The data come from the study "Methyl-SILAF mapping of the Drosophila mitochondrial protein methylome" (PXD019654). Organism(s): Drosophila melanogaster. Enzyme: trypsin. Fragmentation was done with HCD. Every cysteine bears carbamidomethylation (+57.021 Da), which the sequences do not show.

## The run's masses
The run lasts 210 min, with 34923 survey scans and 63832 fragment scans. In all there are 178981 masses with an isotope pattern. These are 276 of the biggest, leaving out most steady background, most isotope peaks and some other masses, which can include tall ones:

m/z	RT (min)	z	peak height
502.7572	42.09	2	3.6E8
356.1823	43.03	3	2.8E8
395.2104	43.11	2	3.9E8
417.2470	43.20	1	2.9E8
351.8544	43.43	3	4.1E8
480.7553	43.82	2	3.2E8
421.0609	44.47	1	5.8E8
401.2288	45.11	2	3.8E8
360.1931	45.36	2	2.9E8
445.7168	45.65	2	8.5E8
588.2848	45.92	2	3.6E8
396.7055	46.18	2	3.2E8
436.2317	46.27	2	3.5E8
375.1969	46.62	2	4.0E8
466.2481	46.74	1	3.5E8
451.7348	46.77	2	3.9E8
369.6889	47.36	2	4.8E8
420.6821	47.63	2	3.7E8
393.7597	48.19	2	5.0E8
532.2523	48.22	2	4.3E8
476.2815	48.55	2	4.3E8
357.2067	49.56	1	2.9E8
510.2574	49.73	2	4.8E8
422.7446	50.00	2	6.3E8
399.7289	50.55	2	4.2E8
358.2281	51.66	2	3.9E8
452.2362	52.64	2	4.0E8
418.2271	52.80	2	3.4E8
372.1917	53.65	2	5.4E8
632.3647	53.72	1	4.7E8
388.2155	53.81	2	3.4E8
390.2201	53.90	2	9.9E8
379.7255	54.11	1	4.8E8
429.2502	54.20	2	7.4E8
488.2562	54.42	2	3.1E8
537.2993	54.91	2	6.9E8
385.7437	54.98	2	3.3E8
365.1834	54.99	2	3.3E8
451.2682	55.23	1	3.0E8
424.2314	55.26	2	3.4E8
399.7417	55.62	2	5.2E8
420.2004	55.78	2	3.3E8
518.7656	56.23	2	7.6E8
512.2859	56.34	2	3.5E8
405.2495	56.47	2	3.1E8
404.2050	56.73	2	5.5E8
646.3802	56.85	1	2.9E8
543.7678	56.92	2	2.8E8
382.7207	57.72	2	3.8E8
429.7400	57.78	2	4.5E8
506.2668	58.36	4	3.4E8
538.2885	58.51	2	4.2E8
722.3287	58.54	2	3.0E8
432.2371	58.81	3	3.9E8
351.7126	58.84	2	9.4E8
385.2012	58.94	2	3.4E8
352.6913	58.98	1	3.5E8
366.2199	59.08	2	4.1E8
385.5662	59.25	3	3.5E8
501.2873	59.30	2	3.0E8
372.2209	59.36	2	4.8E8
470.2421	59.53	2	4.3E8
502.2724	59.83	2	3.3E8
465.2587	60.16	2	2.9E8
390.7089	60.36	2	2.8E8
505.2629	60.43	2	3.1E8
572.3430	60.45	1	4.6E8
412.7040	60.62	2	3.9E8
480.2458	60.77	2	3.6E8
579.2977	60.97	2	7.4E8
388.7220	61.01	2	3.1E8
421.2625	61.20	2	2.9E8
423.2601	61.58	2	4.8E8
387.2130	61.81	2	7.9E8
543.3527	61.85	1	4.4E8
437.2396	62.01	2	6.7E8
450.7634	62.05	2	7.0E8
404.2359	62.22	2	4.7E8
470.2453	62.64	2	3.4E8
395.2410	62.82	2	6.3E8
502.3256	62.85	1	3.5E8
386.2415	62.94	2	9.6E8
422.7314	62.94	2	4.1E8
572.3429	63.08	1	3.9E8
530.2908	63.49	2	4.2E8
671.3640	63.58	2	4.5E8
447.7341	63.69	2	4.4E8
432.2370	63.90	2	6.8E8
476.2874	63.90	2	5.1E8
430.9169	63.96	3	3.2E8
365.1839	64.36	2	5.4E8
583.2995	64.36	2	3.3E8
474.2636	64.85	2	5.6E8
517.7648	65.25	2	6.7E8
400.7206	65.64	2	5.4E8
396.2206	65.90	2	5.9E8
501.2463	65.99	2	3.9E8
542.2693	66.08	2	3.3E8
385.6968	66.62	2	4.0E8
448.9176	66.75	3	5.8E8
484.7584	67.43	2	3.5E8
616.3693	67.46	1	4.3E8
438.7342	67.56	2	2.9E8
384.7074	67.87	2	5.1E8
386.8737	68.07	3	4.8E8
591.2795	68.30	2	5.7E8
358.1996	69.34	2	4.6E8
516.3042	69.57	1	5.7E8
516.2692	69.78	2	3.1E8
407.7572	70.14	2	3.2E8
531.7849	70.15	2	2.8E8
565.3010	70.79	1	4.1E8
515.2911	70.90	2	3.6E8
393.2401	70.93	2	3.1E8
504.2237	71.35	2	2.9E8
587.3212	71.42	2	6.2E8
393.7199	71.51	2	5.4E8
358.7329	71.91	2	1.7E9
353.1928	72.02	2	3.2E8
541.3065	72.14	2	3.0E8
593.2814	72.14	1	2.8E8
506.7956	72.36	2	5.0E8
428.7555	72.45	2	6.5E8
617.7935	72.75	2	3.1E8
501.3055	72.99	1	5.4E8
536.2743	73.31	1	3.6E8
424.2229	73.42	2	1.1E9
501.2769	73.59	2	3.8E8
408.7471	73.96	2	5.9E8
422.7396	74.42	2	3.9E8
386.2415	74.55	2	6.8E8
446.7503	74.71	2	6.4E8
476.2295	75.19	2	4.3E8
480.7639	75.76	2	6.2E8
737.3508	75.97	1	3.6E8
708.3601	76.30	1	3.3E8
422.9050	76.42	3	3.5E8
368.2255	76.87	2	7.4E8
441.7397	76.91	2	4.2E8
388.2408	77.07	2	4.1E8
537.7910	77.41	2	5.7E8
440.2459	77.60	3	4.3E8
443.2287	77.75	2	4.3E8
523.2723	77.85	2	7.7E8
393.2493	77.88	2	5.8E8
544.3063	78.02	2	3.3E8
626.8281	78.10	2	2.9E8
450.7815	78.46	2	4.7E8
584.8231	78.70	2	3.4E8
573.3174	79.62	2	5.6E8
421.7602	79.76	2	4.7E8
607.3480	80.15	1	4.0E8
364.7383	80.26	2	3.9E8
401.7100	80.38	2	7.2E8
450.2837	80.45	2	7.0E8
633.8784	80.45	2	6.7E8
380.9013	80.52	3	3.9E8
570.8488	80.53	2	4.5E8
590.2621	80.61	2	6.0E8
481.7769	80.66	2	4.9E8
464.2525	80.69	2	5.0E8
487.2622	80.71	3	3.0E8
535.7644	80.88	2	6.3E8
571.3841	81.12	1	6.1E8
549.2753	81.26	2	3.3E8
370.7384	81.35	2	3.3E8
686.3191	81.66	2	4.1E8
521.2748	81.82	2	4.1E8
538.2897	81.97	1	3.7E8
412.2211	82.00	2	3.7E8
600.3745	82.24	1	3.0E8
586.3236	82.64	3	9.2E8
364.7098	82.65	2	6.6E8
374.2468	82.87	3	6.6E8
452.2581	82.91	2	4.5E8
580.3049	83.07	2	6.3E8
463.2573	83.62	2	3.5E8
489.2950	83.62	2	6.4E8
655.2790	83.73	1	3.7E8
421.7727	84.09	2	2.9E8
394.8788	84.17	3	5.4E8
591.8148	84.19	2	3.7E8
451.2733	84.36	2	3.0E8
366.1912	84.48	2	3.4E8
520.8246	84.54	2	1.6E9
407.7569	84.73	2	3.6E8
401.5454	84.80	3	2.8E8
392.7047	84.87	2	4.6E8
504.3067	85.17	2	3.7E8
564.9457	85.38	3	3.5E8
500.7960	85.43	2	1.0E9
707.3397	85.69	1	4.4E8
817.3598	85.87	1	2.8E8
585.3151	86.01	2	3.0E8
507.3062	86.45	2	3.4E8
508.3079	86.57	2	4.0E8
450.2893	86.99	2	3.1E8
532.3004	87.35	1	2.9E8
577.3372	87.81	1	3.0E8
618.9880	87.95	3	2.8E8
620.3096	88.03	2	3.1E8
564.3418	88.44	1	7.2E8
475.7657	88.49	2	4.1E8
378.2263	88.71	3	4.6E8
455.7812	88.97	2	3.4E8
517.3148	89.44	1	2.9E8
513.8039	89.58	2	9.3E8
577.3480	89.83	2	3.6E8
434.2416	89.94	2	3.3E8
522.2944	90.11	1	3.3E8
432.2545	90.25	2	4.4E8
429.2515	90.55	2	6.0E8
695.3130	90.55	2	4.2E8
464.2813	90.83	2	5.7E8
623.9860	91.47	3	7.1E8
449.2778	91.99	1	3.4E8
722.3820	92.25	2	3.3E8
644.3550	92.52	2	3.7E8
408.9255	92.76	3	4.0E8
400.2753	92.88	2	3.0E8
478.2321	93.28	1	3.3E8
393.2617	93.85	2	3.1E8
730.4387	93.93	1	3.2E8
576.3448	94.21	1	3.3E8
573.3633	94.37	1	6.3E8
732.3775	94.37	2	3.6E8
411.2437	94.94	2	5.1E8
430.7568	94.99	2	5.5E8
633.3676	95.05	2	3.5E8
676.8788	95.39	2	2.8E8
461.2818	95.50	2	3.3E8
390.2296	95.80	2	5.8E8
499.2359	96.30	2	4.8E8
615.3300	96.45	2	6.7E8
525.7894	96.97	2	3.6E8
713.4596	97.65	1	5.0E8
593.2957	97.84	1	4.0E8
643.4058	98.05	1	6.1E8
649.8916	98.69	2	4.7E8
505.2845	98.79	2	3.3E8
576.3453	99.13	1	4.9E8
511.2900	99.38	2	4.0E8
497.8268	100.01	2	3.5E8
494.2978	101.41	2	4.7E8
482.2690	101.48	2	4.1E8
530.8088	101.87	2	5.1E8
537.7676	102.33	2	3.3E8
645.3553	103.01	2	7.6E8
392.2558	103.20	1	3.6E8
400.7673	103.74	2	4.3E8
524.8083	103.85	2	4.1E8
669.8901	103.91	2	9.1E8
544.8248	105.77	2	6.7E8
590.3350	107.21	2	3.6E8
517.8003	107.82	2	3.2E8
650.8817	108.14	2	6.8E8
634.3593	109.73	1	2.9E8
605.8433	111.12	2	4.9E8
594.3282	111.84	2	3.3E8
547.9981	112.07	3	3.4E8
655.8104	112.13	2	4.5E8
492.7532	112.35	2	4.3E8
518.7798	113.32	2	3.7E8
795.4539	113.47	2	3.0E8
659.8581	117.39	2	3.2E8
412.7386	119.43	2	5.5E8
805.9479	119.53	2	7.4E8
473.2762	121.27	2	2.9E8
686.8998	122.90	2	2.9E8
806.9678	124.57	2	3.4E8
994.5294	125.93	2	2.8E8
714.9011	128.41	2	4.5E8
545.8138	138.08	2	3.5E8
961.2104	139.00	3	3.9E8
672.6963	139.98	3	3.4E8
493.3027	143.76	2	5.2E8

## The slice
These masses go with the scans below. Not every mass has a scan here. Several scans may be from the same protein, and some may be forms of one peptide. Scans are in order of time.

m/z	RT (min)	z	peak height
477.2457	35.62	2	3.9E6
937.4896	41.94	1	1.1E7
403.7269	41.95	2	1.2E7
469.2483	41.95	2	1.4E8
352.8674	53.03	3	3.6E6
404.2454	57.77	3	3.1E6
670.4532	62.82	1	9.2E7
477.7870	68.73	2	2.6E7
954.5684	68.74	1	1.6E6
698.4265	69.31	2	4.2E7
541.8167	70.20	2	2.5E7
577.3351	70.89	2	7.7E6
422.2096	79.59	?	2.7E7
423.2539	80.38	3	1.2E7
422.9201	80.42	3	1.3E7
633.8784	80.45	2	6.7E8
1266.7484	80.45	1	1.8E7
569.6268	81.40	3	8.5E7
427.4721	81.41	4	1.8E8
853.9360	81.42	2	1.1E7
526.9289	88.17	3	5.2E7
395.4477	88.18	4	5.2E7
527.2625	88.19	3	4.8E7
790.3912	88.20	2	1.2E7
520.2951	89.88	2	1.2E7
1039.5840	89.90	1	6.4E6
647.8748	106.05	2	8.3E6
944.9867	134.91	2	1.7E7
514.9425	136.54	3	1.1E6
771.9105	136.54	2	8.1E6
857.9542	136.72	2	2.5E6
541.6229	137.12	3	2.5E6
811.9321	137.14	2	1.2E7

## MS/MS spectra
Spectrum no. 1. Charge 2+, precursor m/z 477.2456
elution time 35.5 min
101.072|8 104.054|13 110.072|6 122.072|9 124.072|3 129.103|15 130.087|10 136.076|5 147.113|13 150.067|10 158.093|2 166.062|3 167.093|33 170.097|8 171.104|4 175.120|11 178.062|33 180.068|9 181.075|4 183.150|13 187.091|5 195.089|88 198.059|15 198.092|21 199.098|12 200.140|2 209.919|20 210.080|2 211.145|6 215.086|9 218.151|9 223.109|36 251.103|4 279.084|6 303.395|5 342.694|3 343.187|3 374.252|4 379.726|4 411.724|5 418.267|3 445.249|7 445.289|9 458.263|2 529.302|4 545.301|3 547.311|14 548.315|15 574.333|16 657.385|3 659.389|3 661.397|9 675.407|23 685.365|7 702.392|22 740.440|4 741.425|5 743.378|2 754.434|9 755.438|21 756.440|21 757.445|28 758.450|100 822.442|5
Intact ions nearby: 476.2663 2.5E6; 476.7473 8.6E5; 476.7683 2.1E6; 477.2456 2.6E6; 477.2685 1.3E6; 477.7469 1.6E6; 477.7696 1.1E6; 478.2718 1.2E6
Ion assignments: 147.113 is y1 +K | 218.151 is y2 +A | 418.267 is y4 +TV | 547.311 is y5 +E | 675.407 is y6 +K | 822.442 is y7 +M(+15.99) | 411.724 is y7^2 | 279.084 is b2 +MM(+15.99) | 129.103 is y1-H2O | 130.087 is y1-NH3 | 200.140 is y2-H2O | 529.302 is y5-H2O | 379.726 is y7-CH4SO^2 | 215.086 is b2-CH4SO | 743.378 is b7-CH4SO | 445.249 is p-CH4SO^2 | 104.054 is imm M
Interpretation: MM(+15.99)KETVAK (high, 90%)

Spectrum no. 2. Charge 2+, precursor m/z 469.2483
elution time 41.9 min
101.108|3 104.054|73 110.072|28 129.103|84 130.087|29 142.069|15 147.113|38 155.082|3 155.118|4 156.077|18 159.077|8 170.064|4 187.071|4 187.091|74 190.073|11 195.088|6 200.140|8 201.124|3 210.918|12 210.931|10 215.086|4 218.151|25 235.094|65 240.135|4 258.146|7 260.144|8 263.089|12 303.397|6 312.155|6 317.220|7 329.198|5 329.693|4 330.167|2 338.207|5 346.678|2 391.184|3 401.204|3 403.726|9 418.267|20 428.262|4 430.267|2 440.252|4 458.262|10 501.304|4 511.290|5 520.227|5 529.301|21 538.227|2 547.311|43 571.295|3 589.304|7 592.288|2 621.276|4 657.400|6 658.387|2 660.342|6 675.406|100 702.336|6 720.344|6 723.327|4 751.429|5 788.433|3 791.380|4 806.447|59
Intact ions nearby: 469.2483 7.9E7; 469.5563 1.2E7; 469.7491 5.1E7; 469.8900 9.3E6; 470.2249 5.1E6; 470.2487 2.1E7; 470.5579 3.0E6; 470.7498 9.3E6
Compared with scan 1, the neutral mass is about 15.99 Da lighter. Shared peaks include scan 1's y1, y2, y4, y5 and y6. Shifted by that mass, divided by the ion's charge: scan 1's b2 to 263.089, y7 to 806.447, y7^2 to 403.726.
Ion assignments: 147.113 is y1 +K | 218.151 is y2 +A | 317.220 is y3 +V | 418.267 is y4 +T | 547.311 is y5 +E | 675.406 is y6 +K | 338.207 is y6^2 | 806.447 is y7 +M | 403.726 is y7^2 | 263.089 is b2 +MM | 391.184 is b3 +K | 520.227 is b4 +E | 621.276 is b5 +T | 720.344 is b6 +V | 791.380 is b7 +A | 129.103 is y1-H2O | 130.087 is y1-NH3 | 200.140 is y2-H2O | 201.124 is y2-NH3 | 529.301 is y5-H2O | 657.400 is y6-H2O | 329.198 is y6-H2O^2 | 329.693 is y6-NH3^2 | 788.433 is y7-H2O | 702.336 is b6-H2O | 235.094 is a2 | 240.135 is int(KE-H2O) | 258.146 is int(KE) | 260.144 is int(MK) | 312.155 is int(ETV-H2O) | 330.167 is int(ETV) | 401.204 is int(ETVA) | 458.262 is int(KETV) | 101.108 is imm K | 104.054 is imm M
Interpretation: MMKETVAK (very high, 99%)

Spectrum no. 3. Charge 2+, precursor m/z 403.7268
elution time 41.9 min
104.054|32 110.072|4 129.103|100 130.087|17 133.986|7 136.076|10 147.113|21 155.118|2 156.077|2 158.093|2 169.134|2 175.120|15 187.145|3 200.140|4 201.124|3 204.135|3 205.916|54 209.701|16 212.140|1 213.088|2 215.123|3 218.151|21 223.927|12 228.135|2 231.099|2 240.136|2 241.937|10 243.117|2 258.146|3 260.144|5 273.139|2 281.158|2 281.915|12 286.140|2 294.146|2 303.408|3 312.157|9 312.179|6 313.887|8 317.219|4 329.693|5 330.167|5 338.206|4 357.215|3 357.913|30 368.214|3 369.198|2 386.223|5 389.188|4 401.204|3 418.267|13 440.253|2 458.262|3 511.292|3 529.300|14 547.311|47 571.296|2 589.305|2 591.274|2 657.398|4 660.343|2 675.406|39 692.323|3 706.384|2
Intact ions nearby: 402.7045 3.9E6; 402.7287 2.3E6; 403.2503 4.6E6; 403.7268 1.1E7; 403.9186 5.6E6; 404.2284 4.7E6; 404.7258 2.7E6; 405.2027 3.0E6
Relative to scan 2, this peptide measures about 131.04 Da lighter. The two peak together, so the shorter may have broken off the longer in the ion source. Shared peaks include that scan's y1, y2, y3, y4, y5, y6 and y6^2. Moved by the same mass: scan 2's b3 to 260.144 (b2 here), b4 to 389.188 (b3 here), b6 to 589.305 (b5 here), b7 to 660.343 (b6 here).
Ion assignments: 147.113 is y1 +K | 218.151 is y2 +A | 317.219 is y3 +V | 418.267 is y4 +T | 547.311 is y5 +E | 675.406 is y6 +K | 338.206 is y6^2 | 260.144 is b2 +MK | 389.188 is b3 +E | 589.305 is b5 +TV | 660.343 is b6 +A | 129.103 is y1-H2O | 130.087 is y1-NH3 | 200.140 is y2-H2O | 201.124 is y2-NH3 | 529.300 is y5-H2O | 657.398 is y6-H2O | 329.693 is y6-NH3^2 | 243.117 is b2-NH3 | 571.296 is b5-H2O | 312.157 is int(ETV-H2O) | 330.167 is int(ETV) | 401.204 is int(ETVA) | 458.262 is int(KETV) | 104.054 is imm M
Interpretation: MKETVAK (very high, 99%)

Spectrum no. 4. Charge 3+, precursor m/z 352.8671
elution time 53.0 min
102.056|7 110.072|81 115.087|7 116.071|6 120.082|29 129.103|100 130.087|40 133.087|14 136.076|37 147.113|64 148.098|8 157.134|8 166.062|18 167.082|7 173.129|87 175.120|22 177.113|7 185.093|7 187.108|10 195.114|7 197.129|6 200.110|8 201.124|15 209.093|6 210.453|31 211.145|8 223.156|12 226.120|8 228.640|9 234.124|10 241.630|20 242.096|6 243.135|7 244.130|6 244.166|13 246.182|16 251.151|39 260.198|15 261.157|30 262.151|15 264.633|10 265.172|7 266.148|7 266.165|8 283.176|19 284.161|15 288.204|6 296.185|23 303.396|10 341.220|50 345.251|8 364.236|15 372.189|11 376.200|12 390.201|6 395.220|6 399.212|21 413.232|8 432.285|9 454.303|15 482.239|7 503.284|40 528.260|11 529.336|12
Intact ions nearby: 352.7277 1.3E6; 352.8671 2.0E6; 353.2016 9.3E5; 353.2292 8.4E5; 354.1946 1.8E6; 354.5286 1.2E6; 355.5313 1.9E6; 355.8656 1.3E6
Ion assignments: 147.113 is y1 +K | 246.182 is y2 +V | 345.251 is y3 +V | 173.129 is y3^2 | 432.285 is y4 +S | 529.336 is y5 +P | 265.172 is y5^2 | 266.165 is b2 +HK | 413.232 is b3 +F | 528.260 is b4 +D | 264.633 is b4^2 | 129.103 is y1-H2O | 130.087 is y1-NH3 | 395.220 is b3-H2O | 284.161 is int(PSV) | 110.072 is imm H | 120.082 is imm F
Interpretation: HKFDPSVVK (very high, 99%)

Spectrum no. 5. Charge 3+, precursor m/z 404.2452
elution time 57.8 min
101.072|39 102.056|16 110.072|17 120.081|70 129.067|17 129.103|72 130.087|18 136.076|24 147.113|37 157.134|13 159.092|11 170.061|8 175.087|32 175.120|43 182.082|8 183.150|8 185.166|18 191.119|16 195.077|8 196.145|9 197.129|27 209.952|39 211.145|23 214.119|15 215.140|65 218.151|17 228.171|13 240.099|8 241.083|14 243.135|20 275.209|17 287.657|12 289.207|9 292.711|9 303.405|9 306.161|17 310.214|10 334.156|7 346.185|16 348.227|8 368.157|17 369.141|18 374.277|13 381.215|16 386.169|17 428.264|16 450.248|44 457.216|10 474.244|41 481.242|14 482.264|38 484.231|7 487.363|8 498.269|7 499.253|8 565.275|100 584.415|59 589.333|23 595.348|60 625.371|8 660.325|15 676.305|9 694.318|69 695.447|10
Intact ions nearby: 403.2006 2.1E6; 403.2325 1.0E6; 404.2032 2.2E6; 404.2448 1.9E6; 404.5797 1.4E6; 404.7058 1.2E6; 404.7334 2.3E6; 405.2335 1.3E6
Ion assignments: 147.113 is y1 +K | 275.209 is y2 +K | 374.277 is y3 +V | 487.363 is y4 +L | 584.415 is y5 +P | 292.711 is y5^2 | 386.169 is b3 +QEQ | 499.253 is b4 +I | 129.103 is y1-H2O | 130.087 is y1-NH3 | 695.447 is y6-NH3 | 348.227 is y6-NH3^2 | 240.099 is b2-H2O | 241.083 is b2-NH3 | 368.157 is b3-H2O | 369.141 is b3-NH3 | 481.242 is b4-H2O | 101.072 is a1 | 310.214 is int(PLV) | 102.056 is imm E
Interpretation: QEQIQPLVKK (very high, 99%)

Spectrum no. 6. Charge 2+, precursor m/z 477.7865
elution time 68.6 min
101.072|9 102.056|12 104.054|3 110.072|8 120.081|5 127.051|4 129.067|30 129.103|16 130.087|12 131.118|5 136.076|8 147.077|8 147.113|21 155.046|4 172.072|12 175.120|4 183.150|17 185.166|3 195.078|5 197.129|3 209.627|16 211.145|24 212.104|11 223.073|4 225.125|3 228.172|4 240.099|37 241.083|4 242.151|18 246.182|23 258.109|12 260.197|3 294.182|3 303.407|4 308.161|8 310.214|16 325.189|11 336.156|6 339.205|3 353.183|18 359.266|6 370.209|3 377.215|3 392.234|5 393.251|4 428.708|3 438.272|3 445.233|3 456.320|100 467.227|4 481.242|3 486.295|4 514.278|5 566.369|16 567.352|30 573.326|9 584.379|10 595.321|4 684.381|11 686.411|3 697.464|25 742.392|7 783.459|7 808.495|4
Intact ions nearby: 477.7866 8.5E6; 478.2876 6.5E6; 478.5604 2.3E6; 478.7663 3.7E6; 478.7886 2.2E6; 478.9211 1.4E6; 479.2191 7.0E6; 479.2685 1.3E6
Ion assignments: 147.113 is y1 +K | 246.182 is y2 +V | 359.266 is y3 +L | 456.320 is y4 +P | 584.379 is y5 +Q | 697.464 is y6 +I | 258.109 is b2 +EQ | 129.103 is y1-H2O | 130.087 is y1-NH3 | 228.172 is y2-H2O | 567.352 is y5-NH3 | 808.495 is y7-NH3 | 240.099 is b2-H2O | 241.083 is b2-NH3 | 353.183 is b3-H2O | 481.242 is b4-H2O | 102.056 is a1 | 183.150 is int(PL-CO) | 211.145 is int(PL) | 242.151 is int(QI) | 310.214 is int(PLV) | 339.205 is int(IQP) | 370.209 is int(QIQ) | 438.272 is int(QPLV) | 101.072 is imm Q
Interpretation: EQIQPLVK (very high, 99%)

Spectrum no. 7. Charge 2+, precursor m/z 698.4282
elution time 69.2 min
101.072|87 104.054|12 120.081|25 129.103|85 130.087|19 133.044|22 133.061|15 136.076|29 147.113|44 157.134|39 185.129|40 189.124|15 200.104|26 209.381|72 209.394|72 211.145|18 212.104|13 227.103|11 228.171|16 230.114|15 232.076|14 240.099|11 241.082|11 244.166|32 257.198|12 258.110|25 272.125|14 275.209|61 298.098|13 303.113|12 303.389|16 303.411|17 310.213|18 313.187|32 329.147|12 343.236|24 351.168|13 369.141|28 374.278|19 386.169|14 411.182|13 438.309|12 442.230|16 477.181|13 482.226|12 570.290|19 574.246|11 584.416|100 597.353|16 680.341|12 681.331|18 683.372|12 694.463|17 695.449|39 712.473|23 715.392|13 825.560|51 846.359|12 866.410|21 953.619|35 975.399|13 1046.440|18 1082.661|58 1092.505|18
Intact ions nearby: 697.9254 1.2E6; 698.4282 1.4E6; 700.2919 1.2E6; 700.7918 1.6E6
Ion assignments: 147.113 is y1 +K | 275.209 is y2 +K | 374.278 is y3 +V | 584.416 is y5 +PL | 712.473 is y6 +Q | 825.560 is y7 +I | 953.619 is y8 +Q | 1082.661 is y9 +E | 185.129 is b2 +LA | 313.187 is b3 +Q | 442.230 is b4 +E | 570.290 is b5 +Q | 683.372 is b6 +I | 129.103 is y1-H2O | 130.087 is y1-NH3 | 257.198 is y2-H2O | 695.449 is y6-NH3 | 597.353 is y10-NH3^2 | 157.134 is a2 | 310.213 is int(PLV) | 329.147 is int(AQE) | 386.169 is int(QEQ) | 438.309 is int(PLVK) | 101.072 is imm Q
Interpretation: LAQEQIQPLVKK at M+1 (very high, 99%)

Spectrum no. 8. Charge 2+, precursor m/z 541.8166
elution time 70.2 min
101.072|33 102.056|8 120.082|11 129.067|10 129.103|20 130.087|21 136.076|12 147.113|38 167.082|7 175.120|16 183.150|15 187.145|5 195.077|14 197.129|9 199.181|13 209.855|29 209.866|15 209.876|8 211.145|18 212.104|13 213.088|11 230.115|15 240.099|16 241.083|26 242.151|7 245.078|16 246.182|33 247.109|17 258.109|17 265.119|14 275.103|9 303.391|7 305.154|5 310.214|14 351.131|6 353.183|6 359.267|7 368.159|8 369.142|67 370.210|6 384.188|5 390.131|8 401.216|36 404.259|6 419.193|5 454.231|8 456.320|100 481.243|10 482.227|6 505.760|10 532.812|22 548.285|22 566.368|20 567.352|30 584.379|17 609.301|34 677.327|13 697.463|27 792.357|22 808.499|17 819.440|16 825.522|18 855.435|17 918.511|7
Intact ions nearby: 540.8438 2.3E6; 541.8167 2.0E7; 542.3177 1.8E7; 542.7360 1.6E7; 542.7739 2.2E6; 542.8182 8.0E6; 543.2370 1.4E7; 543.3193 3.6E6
Against scan 6, the neutral mass is about 128.06 Da heavier. Recurring here: that scan's y1, y2, y3, y4, y5 and y6.
Ion assignments: 147.113 is y1 +K | 246.182 is y2 +V | 359.267 is y3 +L | 456.320 is y4 +P | 584.379 is y5 +Q | 697.463 is y6 +I | 825.522 is y7 +Q | 258.109 is b2 +QE | 129.103 is y1-H2O | 130.087 is y1-NH3 | 567.352 is y5-NH3 | 808.499 is y7-NH3 | 240.099 is b2-H2O | 241.083 is b2-NH3 | 368.159 is b3-H2O | 369.142 is b3-NH3 | 481.243 is b4-H2O | 482.227 is b4-NH3 | 609.301 is b5-H2O | 819.440 is b7-H2O | 918.511 is b8-H2O | 101.072 is a1 | 230.115 is a2 | 532.812 is p-H2O^2 | 183.150 is int(PL-CO) | 211.145 is int(PL) | 242.151 is int(QI) | 310.214 is int(PLV) | 370.210 is int(QIQ) | 102.056 is imm E
Interpretation: QEQIQPLVK (very high, 99%)

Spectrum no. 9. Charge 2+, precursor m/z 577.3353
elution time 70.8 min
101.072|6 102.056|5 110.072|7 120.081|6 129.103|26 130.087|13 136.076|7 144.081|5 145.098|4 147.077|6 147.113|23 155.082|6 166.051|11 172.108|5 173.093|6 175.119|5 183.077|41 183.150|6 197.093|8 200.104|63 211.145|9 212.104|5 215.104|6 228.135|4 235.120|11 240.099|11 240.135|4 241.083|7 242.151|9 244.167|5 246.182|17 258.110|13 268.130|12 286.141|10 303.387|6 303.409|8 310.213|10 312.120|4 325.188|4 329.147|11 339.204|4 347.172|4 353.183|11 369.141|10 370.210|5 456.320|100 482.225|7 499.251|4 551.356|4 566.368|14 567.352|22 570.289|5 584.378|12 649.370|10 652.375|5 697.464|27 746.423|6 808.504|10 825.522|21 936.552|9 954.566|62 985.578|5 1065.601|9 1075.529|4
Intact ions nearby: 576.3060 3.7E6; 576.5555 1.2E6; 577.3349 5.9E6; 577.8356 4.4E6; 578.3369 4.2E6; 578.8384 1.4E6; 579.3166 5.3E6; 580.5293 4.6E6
Compared with scan 8, the neutral mass is about 71.04 Da heavier. The peaks in common include that scan's y1, y2, y4, y5, y6 and y7. Moved by the same mass: that scan's b2 to 329.147 (b3 here).
Ion assignments: 147.113 is y1 +K | 246.182 is y2 +V | 456.320 is y4 +PL | 584.378 is y5 +Q | 697.464 is y6 +I | 825.522 is y7 +Q | 954.566 is y8 +E | 200.104 is b2 +AQ | 329.147 is b3 +E | 570.289 is b5 +QI | 129.103 is y1-H2O | 130.087 is y1-NH3 | 567.352 is y5-NH3 | 808.504 is y7-NH3 | 936.552 is y8-H2O | 1065.601 is y9-NH3 | 183.077 is b2-NH3 | 312.120 is b3-NH3 | 172.108 is a2 | 183.150 is int(PL-CO) | 211.145 is int(PL) | 240.099 is int(QE-H2O) | 242.151 is int(QI) | 258.110 is int(QE) | 310.213 is int(PLV) | 339.204 is int(IQP) | 370.210 is int(QIQ) | 499.251 is int(QEQI) | 101.072 is imm Q | 102.056 is imm E
Interpretation: AQEQIQPLVK (very high, 99%)

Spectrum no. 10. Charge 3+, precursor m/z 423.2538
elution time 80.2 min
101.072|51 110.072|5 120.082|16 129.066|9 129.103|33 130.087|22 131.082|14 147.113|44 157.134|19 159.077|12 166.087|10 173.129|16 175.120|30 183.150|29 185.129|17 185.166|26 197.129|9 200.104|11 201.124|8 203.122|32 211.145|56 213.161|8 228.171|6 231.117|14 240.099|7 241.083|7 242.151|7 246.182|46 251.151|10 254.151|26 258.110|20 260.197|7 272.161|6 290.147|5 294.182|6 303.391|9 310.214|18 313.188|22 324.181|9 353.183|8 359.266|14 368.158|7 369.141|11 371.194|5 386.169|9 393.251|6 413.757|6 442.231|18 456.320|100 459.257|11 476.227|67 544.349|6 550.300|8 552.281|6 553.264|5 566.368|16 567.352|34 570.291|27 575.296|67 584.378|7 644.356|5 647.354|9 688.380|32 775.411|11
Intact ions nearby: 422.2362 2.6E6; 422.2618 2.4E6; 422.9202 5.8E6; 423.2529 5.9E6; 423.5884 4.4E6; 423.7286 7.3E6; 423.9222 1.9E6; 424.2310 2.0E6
Ion assignments: 147.113 is y1 +K | 246.182 is y2 +V | 359.266 is y3 +L | 456.320 is y4 +P | 584.378 is y5 +Q | 185.129 is b2 +LA | 313.188 is b3 +Q | 442.231 is b4 +E | 570.291 is b5 +Q | 129.103 is y1-H2O | 130.087 is y1-NH3 | 228.171 is y2-H2O | 567.352 is y5-NH3 | 552.281 is b5-H2O | 553.264 is b5-NH3 | 157.134 is a2 | 310.214 is int(PLV) | 353.183 is int(EQI-H2O) | 368.158 is int(QEQ-H2O) | 371.194 is int(EQI) | 386.169 is int(QEQ) | 101.072 is imm Q
Interpretation: LAQEQIQPLVK at M+1 (very high, 99%)

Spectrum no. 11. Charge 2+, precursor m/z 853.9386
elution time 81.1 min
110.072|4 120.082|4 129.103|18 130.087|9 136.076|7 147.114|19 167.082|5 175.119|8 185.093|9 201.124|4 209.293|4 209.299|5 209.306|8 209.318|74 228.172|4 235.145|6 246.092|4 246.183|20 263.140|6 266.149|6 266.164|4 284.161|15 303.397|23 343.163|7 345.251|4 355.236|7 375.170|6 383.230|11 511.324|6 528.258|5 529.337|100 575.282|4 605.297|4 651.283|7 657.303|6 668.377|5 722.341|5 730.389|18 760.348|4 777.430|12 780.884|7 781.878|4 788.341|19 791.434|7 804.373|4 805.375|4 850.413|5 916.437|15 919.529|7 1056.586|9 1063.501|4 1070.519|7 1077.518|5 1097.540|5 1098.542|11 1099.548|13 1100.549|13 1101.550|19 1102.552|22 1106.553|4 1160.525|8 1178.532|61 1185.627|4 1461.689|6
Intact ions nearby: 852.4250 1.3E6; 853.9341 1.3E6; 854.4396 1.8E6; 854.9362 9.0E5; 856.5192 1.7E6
Compared with scan 4, this peptide measures about 650.28 Da heavier. Shared peaks include scan 4's y1, y2, y3 and y5. Moved by the same mass: scan 4's b2 to 916.437 (b7 here), b3 to 1063.501 (b8 here), b4 to 1178.532 (b9 here).
Ion assignments: 147.114 is y1 +K | 246.183 is y2 +V | 345.251 is y3 +V | 529.337 is y5 +PS | 791.434 is y7 +FD | 919.529 is y8 +K | 1056.586 is y9 +H | 1185.627 is y10 +E | 375.170 is b3 +KMD | 651.283 is b5 +FE | 788.341 is b6 +H | 916.437 is b7 +K | 1063.501 is b8 +F | 1178.532 is b9 +D | 1461.689 is b12 +PSV | 780.884 is b13^2 +V | 129.103 is y1-H2O | 130.087 is y1-NH3 | 228.172 is y2-H2O | 511.324 is y5-H2O | 1160.525 is b9-H2O | 722.341 is b12-H2O^2 | 760.348 is a6 | 167.082 is int(PS-H2O) | 185.093 is int(PS) | 266.149 is int(PSV-H2O) | 266.164 is int(HK) | 284.161 is int(PSV) | 383.230 is int(PSVV) | 528.258 is int(HKFD) | 110.072 is imm H | 120.082 is imm F
Interpretation: KMDFEHKFDPSVVK (very high, 99%)

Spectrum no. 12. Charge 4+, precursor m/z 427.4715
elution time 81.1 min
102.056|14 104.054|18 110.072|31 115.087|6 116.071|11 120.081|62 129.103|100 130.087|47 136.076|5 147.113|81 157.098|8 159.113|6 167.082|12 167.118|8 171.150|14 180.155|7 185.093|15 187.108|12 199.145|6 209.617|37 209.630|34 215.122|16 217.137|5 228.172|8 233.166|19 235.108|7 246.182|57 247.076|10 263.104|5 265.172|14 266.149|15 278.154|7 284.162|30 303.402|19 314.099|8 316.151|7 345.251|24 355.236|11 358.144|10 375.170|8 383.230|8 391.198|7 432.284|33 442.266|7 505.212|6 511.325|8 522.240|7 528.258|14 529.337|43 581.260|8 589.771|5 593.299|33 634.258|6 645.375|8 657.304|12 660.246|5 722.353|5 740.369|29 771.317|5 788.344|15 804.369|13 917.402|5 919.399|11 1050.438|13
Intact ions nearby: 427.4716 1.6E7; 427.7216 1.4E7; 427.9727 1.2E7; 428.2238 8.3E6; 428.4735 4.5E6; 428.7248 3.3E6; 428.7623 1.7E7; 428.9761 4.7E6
The same neutral mass as scan 11, at another charge and at about the same time. The peaks in common include that scan's b3, b6, y1, y2, y3 and y5.
Ion assignments: 147.113 is y1 +K | 246.182 is y2 +V | 345.251 is y3 +V | 432.284 is y4 +S | 529.337 is y5 +P | 265.172 is y5^2 | 375.170 is b3 +KMD | 522.240 is b4 +F | 788.344 is b6 +EH | 589.771 is b9^2 +KFD | 129.103 is y1-H2O | 130.087 is y1-NH3 | 228.172 is y2-H2O | 511.325 is y5-H2O | 358.144 is b3-NH3 | 505.212 is b4-NH3 | 634.258 is b5-NH3 | 771.317 is b6-NH3 | 581.260 is b9-NH3^2 | 157.098 is int(PS-CO) | 159.113 is int(SV-CO) | 167.082 is int(PS-H2O) | 171.150 is int(VV-CO) | 185.093 is int(PS) | 187.108 is int(SV) | 199.145 is int(VV) | 235.108 is int(DF-CO) | 247.076 is int(MD) | 263.104 is int(DF) | 266.149 is int(PSV-H2O) | 284.162 is int(PSV) | 383.230 is int(PSVV) | 391.198 is int(KFD) | 528.258 is int(HKFD) | 102.056 is imm E | 104.054 is imm M | 110.072 is imm H | 120.081 is imm F
Interpretation: KMDFEHKFDPSVVK (very high, 99%)

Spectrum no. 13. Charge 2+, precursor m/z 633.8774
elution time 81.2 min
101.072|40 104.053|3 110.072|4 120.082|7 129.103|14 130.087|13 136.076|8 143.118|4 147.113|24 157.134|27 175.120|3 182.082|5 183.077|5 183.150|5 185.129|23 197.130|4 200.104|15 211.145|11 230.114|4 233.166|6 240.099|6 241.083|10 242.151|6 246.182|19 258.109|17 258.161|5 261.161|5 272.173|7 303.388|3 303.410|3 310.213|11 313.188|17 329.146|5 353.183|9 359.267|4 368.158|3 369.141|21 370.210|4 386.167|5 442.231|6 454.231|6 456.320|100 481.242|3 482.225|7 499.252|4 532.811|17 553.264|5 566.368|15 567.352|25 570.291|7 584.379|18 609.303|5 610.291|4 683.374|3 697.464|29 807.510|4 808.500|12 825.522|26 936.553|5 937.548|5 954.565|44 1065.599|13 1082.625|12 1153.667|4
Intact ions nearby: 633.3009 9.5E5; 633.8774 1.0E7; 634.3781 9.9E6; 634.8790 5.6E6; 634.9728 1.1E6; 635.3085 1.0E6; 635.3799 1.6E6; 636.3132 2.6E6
Against scan 9, the neutral mass is about 113.08 Da heavier. The peaks in common include that scan's y1, y2, y4, y5, y6, y7 and y8. Moved by the same mass: scan 9's b2 to 313.188 (b3 here), b3 to 442.231 (b4 here), b5 to 683.374 (b6 here).
Ion assignments: 147.113 is y1 +K | 246.182 is y2 +V | 359.267 is y3 +L | 456.320 is y4 +P | 584.379 is y5 +Q | 697.464 is y6 +I | 825.522 is y7 +Q | 954.565 is y8 +E | 1082.625 is y9 +Q | 1153.667 is y10 +A | 185.129 is b2 +LA | 313.188 is b3 +Q | 442.231 is b4 +E | 570.291 is b5 +Q | 683.374 is b6 +I | 129.103 is y1-H2O | 130.087 is y1-NH3 | 567.352 is y5-NH3 | 808.500 is y7-NH3 | 936.553 is y8-H2O | 937.548 is y8-NH3 | 1065.599 is y9-NH3 | 532.811 is y9-H2O^2 | 553.264 is b5-NH3 | 157.134 is a2 | 183.150 is int(PL-CO) | 200.104 is int(AQ) | 211.145 is int(PL) | 230.114 is int(QE-CO) | 240.099 is int(QE-H2O) | 242.151 is int(QI) | 258.109 is int(QE) | 310.213 is int(PLV) | 329.146 is int(AQE) | 368.158 is int(QEQ-H2O) | 370.210 is int(QIQ) | 386.167 is int(QEQ) | 499.252 is int(QEQI) | 101.072 is imm Q
Interpretation: LAQEQIQPLVK (very high, 99%)

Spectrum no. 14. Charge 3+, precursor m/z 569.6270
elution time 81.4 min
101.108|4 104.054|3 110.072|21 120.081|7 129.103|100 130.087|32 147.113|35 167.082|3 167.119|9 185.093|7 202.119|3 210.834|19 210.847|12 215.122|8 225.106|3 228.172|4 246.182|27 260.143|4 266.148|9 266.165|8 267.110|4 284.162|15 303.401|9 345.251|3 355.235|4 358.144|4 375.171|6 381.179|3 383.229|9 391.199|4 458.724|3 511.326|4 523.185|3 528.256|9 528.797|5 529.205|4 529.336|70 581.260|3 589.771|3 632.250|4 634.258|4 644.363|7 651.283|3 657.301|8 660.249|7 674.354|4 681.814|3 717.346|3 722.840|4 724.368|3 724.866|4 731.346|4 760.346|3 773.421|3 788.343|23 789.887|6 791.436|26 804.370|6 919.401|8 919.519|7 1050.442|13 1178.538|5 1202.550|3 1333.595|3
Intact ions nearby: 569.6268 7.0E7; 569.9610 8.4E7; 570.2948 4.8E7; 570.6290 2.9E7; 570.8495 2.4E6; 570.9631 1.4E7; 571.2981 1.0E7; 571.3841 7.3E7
Same neutral mass as scan 12, in a different charge state and at about the same time. The peaks in common include scan 12's b3, b6, b9^2, y1, y2, y3 and y5.
Ion assignments: 147.113 is y1 +K | 246.182 is y2 +V | 345.251 is y3 +V | 529.336 is y5 +PS | 644.363 is y6 +D | 791.436 is y7 +F | 919.519 is y8 +K | 528.797 is y9^2 +H | 724.368 is y12^2 +DFE | 789.887 is y13^2 +M | 260.143 is b2 +KM | 375.171 is b3 +D | 651.283 is b5 +FE | 788.343 is b6 +H | 458.724 is b7^2 +K | 1178.538 is b9 +FD | 589.771 is b9^2 | 681.814 is b11^2 +PS | 731.346 is b12^2 +V | 129.103 is y1-H2O | 130.087 is y1-NH3 | 228.172 is y2-H2O | 511.326 is y5-H2O | 773.421 is y7-H2O | 358.144 is b3-NH3 | 634.258 is b5-NH3 | 581.260 is b9-NH3^2 | 722.840 is b12-NH3^2 | 101.108 is a1 | 760.346 is a6 | 167.082 is int(PS-H2O) | 185.093 is int(PS) | 267.110 is int(EH) | 284.162 is int(PSV) | 383.229 is int(PSVV) | 391.199 is int(KFD) | 523.185 is int(MDFE) | 528.256 is int(HKFD) | 529.205 is int(DFEH) | 104.054 is imm M | 110.072 is imm H | 120.081 is imm F | 724.866 is y12^2 iso1
Interpretation: KMDFEHKFDPSVVK (very high, 99%)

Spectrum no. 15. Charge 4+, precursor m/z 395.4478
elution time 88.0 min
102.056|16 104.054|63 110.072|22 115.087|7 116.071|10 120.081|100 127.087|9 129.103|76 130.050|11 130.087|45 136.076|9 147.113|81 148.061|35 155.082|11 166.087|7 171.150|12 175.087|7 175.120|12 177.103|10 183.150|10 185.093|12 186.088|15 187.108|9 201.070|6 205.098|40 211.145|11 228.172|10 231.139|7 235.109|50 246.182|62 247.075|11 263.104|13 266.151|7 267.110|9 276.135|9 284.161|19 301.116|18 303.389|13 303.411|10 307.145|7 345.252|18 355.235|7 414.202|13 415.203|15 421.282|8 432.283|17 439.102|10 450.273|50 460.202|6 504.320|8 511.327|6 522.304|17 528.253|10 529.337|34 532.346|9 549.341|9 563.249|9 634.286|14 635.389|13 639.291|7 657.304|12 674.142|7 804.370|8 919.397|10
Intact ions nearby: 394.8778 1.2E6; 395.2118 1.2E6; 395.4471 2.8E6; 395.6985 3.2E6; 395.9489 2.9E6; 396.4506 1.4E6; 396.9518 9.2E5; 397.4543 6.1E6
Relative to scan 12, the neutral mass is about 128.09 Da lighter. Shared peaks include scan 12's y1, y2, y3, y4 and y5. Moved by the same mass: scan 12's b3 to 247.075 (b2 here).
Ion assignments: 147.113 is y1 +K | 246.182 is y2 +V | 345.252 is y3 +V | 432.283 is y4 +S | 529.337 is y5 +P | 247.075 is b2 +MD | 129.103 is y1-H2O | 130.087 is y1-NH3 | 228.172 is y2-H2O | 511.327 is y5-H2O | 266.151 is int(PSV-H2O) | 284.161 is int(PSV) | 102.056 is imm E | 104.054 is imm M | 110.072 is imm H | 120.081 is imm F
Interpretation: MDFEHKFDPSVVK (very high, 99%)

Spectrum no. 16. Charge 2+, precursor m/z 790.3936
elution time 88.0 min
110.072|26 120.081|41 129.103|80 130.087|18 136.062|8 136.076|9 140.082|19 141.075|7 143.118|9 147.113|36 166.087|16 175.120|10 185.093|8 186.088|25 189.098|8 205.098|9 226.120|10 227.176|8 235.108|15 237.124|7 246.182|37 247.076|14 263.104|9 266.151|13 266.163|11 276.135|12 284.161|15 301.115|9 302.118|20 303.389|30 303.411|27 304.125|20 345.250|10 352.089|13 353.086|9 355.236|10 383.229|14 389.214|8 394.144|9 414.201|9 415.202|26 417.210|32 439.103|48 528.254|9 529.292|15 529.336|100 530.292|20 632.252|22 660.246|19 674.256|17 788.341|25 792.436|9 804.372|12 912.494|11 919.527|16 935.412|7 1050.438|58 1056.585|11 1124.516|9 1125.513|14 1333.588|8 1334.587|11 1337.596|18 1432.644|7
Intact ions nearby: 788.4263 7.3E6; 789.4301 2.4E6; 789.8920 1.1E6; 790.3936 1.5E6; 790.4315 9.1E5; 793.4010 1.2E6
Ion assignments: 147.113 is y1 +K | 246.182 is y2 +V | 345.250 is y3 +V | 529.336 is y5 +PS | 919.527 is y8 +KFD | 1056.585 is y9 +H | 247.076 is b2 +MD | 394.144 is b3 +F | 660.246 is b5 +EH | 788.341 is b6 +K | 935.412 is b7 +F | 1050.438 is b8 +D | 1333.588 is b11 +PSV | 129.103 is y1-H2O | 130.087 is y1-NH3 | 632.252 is a5 | 266.151 is int(PSV-H2O) | 284.161 is int(PSV) | 383.229 is int(PSVV) | 528.254 is int(HKFD) | 110.072 is imm H | 120.081 is imm F | 1334.587 is b11 iso1
Interpretation: MDFEHKFDPSVVK at M+1 (very high, 99%)

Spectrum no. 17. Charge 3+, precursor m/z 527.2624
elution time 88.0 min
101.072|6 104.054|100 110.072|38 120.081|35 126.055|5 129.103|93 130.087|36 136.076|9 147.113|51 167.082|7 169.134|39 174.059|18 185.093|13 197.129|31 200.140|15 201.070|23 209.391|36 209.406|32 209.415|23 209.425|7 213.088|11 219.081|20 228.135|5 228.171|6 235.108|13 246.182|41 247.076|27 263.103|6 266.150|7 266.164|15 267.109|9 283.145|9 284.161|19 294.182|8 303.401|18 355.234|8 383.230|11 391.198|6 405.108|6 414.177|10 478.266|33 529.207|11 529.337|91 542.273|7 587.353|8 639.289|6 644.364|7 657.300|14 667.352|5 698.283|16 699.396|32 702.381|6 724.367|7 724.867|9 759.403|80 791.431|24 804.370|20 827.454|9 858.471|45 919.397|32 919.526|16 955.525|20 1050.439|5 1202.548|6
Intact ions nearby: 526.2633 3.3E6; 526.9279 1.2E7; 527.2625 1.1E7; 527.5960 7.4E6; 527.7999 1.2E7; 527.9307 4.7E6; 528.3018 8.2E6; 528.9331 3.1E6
Ion assignments: 147.113 is y1 +K | 246.182 is y2 +V | 529.337 is y5 +PSV | 644.364 is y6 +D | 791.431 is y7 +F | 919.526 is y8 +K | 724.367 is y12^2 | 247.076 is b2 +MD | 1050.439 is b8 | 129.103 is y1-H2O | 130.087 is y1-NH3 | 228.171 is y2-H2O | 219.081 is a2 | 266.150 is int(PSV-H2O) | 284.161 is int(PSV) | 383.230 is int(PSVV) | 391.198 is int(KFD) | 414.177 is int(FEH) | 529.207 is int(DFEH) | 542.273 is int(FEHK) | 104.054 is imm M | 110.072 is imm H | 120.081 is imm F | 724.867 is y12^2 iso1
Interpretation: MDFEHKFDPSVVK at M+1 (very high, 99%)

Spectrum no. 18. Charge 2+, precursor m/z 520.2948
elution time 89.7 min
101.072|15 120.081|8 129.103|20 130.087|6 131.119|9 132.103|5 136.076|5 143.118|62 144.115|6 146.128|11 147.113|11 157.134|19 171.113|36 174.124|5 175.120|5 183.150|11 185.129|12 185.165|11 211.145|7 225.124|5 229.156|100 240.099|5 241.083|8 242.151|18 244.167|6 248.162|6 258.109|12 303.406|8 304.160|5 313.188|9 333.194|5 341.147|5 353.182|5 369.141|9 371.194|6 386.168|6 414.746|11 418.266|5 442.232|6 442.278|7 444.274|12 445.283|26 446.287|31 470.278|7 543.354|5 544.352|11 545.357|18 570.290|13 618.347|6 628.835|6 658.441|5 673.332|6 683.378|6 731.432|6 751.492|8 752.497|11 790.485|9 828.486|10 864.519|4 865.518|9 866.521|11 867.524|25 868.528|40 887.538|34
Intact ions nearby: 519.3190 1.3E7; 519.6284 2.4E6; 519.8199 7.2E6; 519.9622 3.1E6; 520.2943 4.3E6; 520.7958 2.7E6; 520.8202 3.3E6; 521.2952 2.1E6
Relative to scan 13, the neutral mass is about 227.17 Da lighter. The peaks in common include that scan's b2, b3, b4, b5 and b6. Moved by the same mass: that scan's y3 to 132.103 (y1 here), y4 to 229.156 (y2 here).
Ion assignments: 132.103 is y1 +L | 229.156 is y2 +P | 185.129 is b2 +LA | 313.188 is b3 +Q | 442.232 is b4 +E | 570.290 is b5 +Q | 683.378 is b6 +I | 211.145 is y2-H2O | 157.134 is a2 | 353.182 is int(EQI-H2O) | 371.194 is int(EQI) | 386.168 is int(QEQ) | 101.072 is imm Q
Interpretation: LAQEQIQPL (very high, 99%)

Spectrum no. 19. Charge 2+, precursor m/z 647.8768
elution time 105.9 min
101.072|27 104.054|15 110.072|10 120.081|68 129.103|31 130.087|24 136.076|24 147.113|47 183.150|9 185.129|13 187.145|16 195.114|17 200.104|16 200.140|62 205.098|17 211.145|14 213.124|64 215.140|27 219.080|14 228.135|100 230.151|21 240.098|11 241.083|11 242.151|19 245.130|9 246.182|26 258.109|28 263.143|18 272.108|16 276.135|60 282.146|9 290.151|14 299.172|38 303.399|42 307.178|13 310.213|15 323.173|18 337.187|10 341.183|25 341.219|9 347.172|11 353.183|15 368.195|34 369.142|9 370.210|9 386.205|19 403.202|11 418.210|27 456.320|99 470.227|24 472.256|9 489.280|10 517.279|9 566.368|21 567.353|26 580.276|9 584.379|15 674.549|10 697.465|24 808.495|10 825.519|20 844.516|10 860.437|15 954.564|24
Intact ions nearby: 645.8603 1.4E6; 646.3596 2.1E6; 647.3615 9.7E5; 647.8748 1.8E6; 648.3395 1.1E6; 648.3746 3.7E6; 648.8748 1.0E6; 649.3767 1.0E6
Relative to scan 13, this peptide measures about 28.00 Da heavier. Recurring here: that scan's y1, y2, y4, y5, y6, y7 and y8. Shifted by that mass: scan 13's b2 to 213.124, b3 to 341.183, b4 to 470.227.
Ion assignments: 147.113 is y1 +K | 246.182 is y2 +V | 456.320 is y4 +PL | 584.379 is y5 +Q | 697.465 is y6 +I | 825.519 is y7 +Q | 954.564 is y8 +E | 213.124 is b2 +(+27.99)-LA | 341.183 is b3 +Q | 470.227 is b4 +E | 129.103 is y1-H2O | 130.087 is y1-NH3 | 567.353 is y5-NH3 | 808.495 is y7-NH3 | 195.114 is b2-H2O | 323.173 is b3-H2O | 580.276 is b5-H2O | 185.129 is a2 | 310.213 is int(PLV) | 370.210 is int(QIQ) | 101.072 is imm Q
Interpretation: (+27.99)-LAQEQIQPLVK (high, 85%); something unlisted (very low, 15%)

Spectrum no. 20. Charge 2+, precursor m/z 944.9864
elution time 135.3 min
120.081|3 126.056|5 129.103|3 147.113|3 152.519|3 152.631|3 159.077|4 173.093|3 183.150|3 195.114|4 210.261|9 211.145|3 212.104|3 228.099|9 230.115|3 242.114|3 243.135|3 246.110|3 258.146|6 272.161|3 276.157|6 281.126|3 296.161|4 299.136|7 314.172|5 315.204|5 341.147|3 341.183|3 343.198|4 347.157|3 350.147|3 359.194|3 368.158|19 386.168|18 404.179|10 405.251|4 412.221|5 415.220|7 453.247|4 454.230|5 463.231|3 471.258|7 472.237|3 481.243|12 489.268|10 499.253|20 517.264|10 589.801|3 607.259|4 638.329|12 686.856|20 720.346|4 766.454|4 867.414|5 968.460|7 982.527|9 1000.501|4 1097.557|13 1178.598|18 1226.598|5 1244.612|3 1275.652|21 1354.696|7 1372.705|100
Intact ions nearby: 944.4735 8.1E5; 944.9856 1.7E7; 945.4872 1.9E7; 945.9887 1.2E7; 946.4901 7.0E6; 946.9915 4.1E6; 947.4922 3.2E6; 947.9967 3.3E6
Ion assignments: 147.113 is y1 +K | 276.157 is y2 +E | 607.259 is y5 +TDD | 720.346 is y6 +L | 867.414 is y7 +F | 968.460 is y8 +T | 1178.598 is y10 +PL | 589.801 is y10^2 | 1275.652 is y11 +P | 638.329 is y11^2 | 1372.705 is y12 +P | 686.856 is y12^2 | 246.110 is b3 +SSA | 347.157 is b4 +T | 404.179 is b5 +G | 517.264 is b6 +L | 129.103 is y1-H2O | 258.146 is y2-H2O | 1354.696 is y12-H2O | 228.099 is b3-H2O | 386.168 is b5-H2O | 499.253 is b6-H2O | 489.268 is a6 | 159.077 is int(SA) | 173.093 is int(AT) | 183.150 is int(LP-CO) | 195.114 is int(PP) | 211.145 is int(LP) | 212.104 is int(ATG-H2O) | 230.115 is int(ATG) | 272.161 is int(TGL) | 343.198 is int(ATGL) | 405.251 is int(LPPP) | 120.081 is imm F
Interpretation: SSATGLPPPLTFLTDDEK (very high, 99%)

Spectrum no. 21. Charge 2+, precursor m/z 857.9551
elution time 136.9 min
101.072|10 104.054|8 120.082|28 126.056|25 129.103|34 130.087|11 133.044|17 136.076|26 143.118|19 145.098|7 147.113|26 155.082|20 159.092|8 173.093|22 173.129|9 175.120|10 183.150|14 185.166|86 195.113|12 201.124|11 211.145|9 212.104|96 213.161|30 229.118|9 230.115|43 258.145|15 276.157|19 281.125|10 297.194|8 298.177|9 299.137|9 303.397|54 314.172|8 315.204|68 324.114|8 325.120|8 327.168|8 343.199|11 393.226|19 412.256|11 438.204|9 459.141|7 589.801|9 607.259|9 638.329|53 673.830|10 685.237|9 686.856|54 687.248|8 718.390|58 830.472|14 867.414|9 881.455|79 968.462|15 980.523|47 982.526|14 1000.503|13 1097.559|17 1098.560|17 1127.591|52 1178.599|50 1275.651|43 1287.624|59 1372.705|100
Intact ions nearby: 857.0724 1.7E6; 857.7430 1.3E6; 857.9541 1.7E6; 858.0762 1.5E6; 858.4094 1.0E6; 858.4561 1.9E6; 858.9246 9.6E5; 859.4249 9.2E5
Compared with scan 20, the neutral mass is about 174.06 Da lighter. Shared peaks include scan 20's y7, y8, y10, y10^2, y11, y11^2, y12 and y12^2. Shifted by that mass: scan 20's b4 to 173.093 (b2 here), b5 to 230.115 (b3 here), b6 to 343.199 (b4 here).
Ion assignments: 147.113 is y1 +K | 276.157 is y2 +E | 607.259 is y5 +TDD | 867.414 is y7 +FL | 968.462 is y8 +T | 1178.599 is y10 +PL | 589.801 is y10^2 | 1275.651 is y11 +P | 638.329 is y11^2 | 1372.705 is y12 +P | 686.856 is y12^2 | 173.093 is b2 +AT | 230.115 is b3 +G | 343.199 is b4 +L | 129.103 is y1-H2O | 130.087 is y1-NH3 | 258.145 is y2-H2O | 155.082 is b2-H2O | 212.104 is b3-H2O | 145.098 is a2 | 315.204 is a4 | 183.150 is int(LP-CO) | 195.113 is int(PP) | 211.145 is int(LP) | 120.082 is imm F
Interpretation: ATGLPPPLTFLTDDEK (very high, 99%)

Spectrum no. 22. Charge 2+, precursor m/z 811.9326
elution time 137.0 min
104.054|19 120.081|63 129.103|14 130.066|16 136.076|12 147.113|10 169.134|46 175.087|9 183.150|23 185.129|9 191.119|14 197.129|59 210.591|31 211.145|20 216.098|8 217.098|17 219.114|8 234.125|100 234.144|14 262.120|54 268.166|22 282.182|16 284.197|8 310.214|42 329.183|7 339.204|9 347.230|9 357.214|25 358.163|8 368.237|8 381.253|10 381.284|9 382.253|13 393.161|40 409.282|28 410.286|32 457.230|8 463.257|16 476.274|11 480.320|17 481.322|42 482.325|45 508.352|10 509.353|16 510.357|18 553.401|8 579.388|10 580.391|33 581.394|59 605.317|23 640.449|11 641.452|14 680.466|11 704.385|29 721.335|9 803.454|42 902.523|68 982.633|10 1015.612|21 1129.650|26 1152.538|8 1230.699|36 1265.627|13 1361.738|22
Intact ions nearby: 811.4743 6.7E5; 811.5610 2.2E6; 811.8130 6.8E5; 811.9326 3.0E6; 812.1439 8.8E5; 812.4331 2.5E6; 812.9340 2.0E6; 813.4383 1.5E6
Ion assignments: 147.113 is y1 +K | 234.144 is y2 +S | 347.230 is y3 +L | 476.274 is y4 +E | 605.317 is y5 +E | 704.385 is y6 +V | 803.454 is y7 +V | 902.523 is y8 +V | 1015.612 is y9 +I | 1129.650 is y10 +N | 1230.699 is y11 +T | 1361.738 is y12 +M | 262.120 is b2 +NF | 393.161 is b3 +M | 721.335 is b6 +TNI | 129.103 is y1-H2O | 234.125 is a2 | 216.098 is int(TN) | 329.183 is int(TNI) | 358.163 is int(VEE) | 457.230 is int(VVEE) | 104.054 is imm M | 120.081 is imm F
Interpretation: NFMTNIVVVEELSK (very high, 99%)

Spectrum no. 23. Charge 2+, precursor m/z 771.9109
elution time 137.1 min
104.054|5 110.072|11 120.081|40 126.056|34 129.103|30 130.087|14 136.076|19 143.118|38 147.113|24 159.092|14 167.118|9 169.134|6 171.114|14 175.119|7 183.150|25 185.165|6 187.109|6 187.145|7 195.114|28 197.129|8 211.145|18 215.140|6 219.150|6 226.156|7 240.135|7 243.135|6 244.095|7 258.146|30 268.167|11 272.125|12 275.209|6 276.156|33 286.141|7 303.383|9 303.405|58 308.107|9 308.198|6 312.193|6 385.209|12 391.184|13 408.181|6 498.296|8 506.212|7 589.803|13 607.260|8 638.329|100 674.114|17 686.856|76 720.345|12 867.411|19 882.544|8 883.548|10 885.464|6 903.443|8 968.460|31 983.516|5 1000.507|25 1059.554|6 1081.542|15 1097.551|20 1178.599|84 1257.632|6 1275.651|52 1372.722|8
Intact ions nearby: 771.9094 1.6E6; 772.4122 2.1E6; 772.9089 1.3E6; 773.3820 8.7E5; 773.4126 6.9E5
Compared with scan 21, the neutral mass is about 172.09 Da lighter. The peaks in common include scan 21's y5, y7, y8, y10, y10^2, y11, y11^2 and y12^2. Shifted by that mass: that scan's b4 to 171.114 (b2 here).
Ion assignments: 147.113 is y1 +K | 276.156 is y2 +E | 391.184 is y3 +D | 506.212 is y4 +D | 607.260 is y5 +T | 720.345 is y6 +L | 867.411 is y7 +F | 968.460 is y8 +T | 1081.542 is y9 +L | 1178.599 is y10 +P | 589.803 is y10^2 | 1275.651 is y11 +P | 638.329 is y11^2 | 686.856 is y12^2 +P | 171.114 is b2 +GL | 268.167 is b3 +P | 129.103 is y1-H2O | 130.087 is y1-NH3 | 258.146 is y2-H2O | 1257.632 is y11-H2O | 143.118 is a2 | 167.118 is int(PP-CO) | 183.150 is int(LP-CO) | 187.145 is int(LT-CO) | 195.114 is int(PP) | 197.129 is int(LT-H2O) | 211.145 is int(LP) | 215.140 is int(LT) | 308.198 is int(LPP) | 312.193 is int(PLT) | 120.081 is imm F
Interpretation: GLPPPLTFLTDDEK (very high, 99%)

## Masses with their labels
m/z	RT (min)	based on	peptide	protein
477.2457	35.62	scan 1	MM(+15.99)KETVAK	Short/branched chain specific acyl-CoA dehydrogenase, mitochondrial (Q9VVU1)
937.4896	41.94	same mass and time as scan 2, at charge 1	MMKETVAK	Short/branched chain specific acyl-CoA dehydrogenase, mitochondrial (Q9VVU1)
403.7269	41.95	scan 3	MKETVAK	Short/branched chain specific acyl-CoA dehydrogenase, mitochondrial (Q9VVU1)
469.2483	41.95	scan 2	MMKETVAK	Short/branched chain specific acyl-CoA dehydrogenase, mitochondrial (Q9VVU1)
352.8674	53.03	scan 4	HKFDPSVVK	Short/branched chain specific acyl-CoA dehydrogenase, mitochondrial (Q9VVU1)
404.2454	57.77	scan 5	QEQIQPLVKK	Short/branched chain specific acyl-CoA dehydrogenase, mitochondrial (Q9VVU1)
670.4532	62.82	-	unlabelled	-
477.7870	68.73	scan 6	EQIQPLVK	Short/branched chain specific acyl-CoA dehydrogenase, mitochondrial (Q9VVU1)
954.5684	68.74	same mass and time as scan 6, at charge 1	EQIQPLVK	Short/branched chain specific acyl-CoA dehydrogenase, mitochondrial (Q9VVU1)
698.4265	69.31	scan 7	LAQEQIQPLVKK at M+1	Short/branched chain specific acyl-CoA dehydrogenase, mitochondrial (Q9VVU1)
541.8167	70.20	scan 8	QEQIQPLVK	Short/branched chain specific acyl-CoA dehydrogenase, mitochondrial (Q9VVU1)
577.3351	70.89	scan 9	AQEQIQPLVK	Short/branched chain specific acyl-CoA dehydrogenase, mitochondrial (Q9VVU1)
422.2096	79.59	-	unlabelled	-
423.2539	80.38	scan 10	LAQEQIQPLVK at M+1	Short/branched chain specific acyl-CoA dehydrogenase, mitochondrial (Q9VVU1)
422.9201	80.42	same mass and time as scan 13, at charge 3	LAQEQIQPLVK	Short/branched chain specific acyl-CoA dehydrogenase, mitochondrial (Q9VVU1)
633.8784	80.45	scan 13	LAQEQIQPLVK	Short/branched chain specific acyl-CoA dehydrogenase, mitochondrial (Q9VVU1)
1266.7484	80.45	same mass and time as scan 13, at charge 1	LAQEQIQPLVK	Short/branched chain specific acyl-CoA dehydrogenase, mitochondrial (Q9VVU1)
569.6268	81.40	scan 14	KMDFEHKFDPSVVK	Short/branched chain specific acyl-CoA dehydrogenase, mitochondrial (Q9VVU1)
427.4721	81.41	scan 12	KMDFEHKFDPSVVK	Short/branched chain specific acyl-CoA dehydrogenase, mitochondrial (Q9VVU1)
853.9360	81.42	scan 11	KMDFEHKFDPSVVK	Short/branched chain specific acyl-CoA dehydrogenase, mitochondrial (Q9VVU1)
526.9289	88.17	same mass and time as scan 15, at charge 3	MDFEHKFDPSVVK	Short/branched chain specific acyl-CoA dehydrogenase, mitochondrial (Q9VVU1)
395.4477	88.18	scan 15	MDFEHKFDPSVVK	Short/branched chain specific acyl-CoA dehydrogenase, mitochondrial (Q9VVU1)
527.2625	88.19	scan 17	MDFEHKFDPSVVK at M+1	Short/branched chain specific acyl-CoA dehydrogenase, mitochondrial (Q9VVU1)
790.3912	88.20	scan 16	MDFEHKFDPSVVK at M+1	Short/branched chain specific acyl-CoA dehydrogenase, mitochondrial (Q9VVU1)
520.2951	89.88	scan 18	LAQEQIQPL	Short/branched chain specific acyl-CoA dehydrogenase, mitochondrial (Q9VVU1)
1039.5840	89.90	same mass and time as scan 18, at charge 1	LAQEQIQPL	Short/branched chain specific acyl-CoA dehydrogenase, mitochondrial (Q9VVU1)
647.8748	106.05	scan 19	(+27.99)-LAQEQIQPLVK	Short/branched chain specific acyl-CoA dehydrogenase, mitochondrial (Q9VVU1)
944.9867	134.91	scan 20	SSATGLPPPLTFLTDDEK	Short/branched chain specific acyl-CoA dehydrogenase, mitochondrial (Q9VVU1)
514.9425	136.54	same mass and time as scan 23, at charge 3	GLPPPLTFLTDDEK	Short/branched chain specific acyl-CoA dehydrogenase, mitochondrial (Q9VVU1)
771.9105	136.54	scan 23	GLPPPLTFLTDDEK	Short/branched chain specific acyl-CoA dehydrogenase, mitochondrial (Q9VVU1)
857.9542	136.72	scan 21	ATGLPPPLTFLTDDEK	Short/branched chain specific acyl-CoA dehydrogenase, mitochondrial (Q9VVU1)
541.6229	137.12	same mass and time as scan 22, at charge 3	NFMTNIVVVEELSK	Short/branched chain specific acyl-CoA dehydrogenase, mitochondrial (Q9VVU1)
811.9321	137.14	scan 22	NFMTNIVVVEELSK	Short/branched chain specific acyl-CoA dehydrogenase, mitochondrial (Q9VVU1)

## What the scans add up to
- Scans 1, 2, 3, 4, 5, 6, 7, 8, 9, 10, 11, 12, 13, 14, 15, 16, 17, 18, 19, 20, 21, 22 and 23: 16 peptides of Short/branched chain specific acyl-CoA dehydrogenase, mitochondrial (GH07925p, Q9VVU1). These scans cover residues 25-75 and 97-110 of its 414 residues.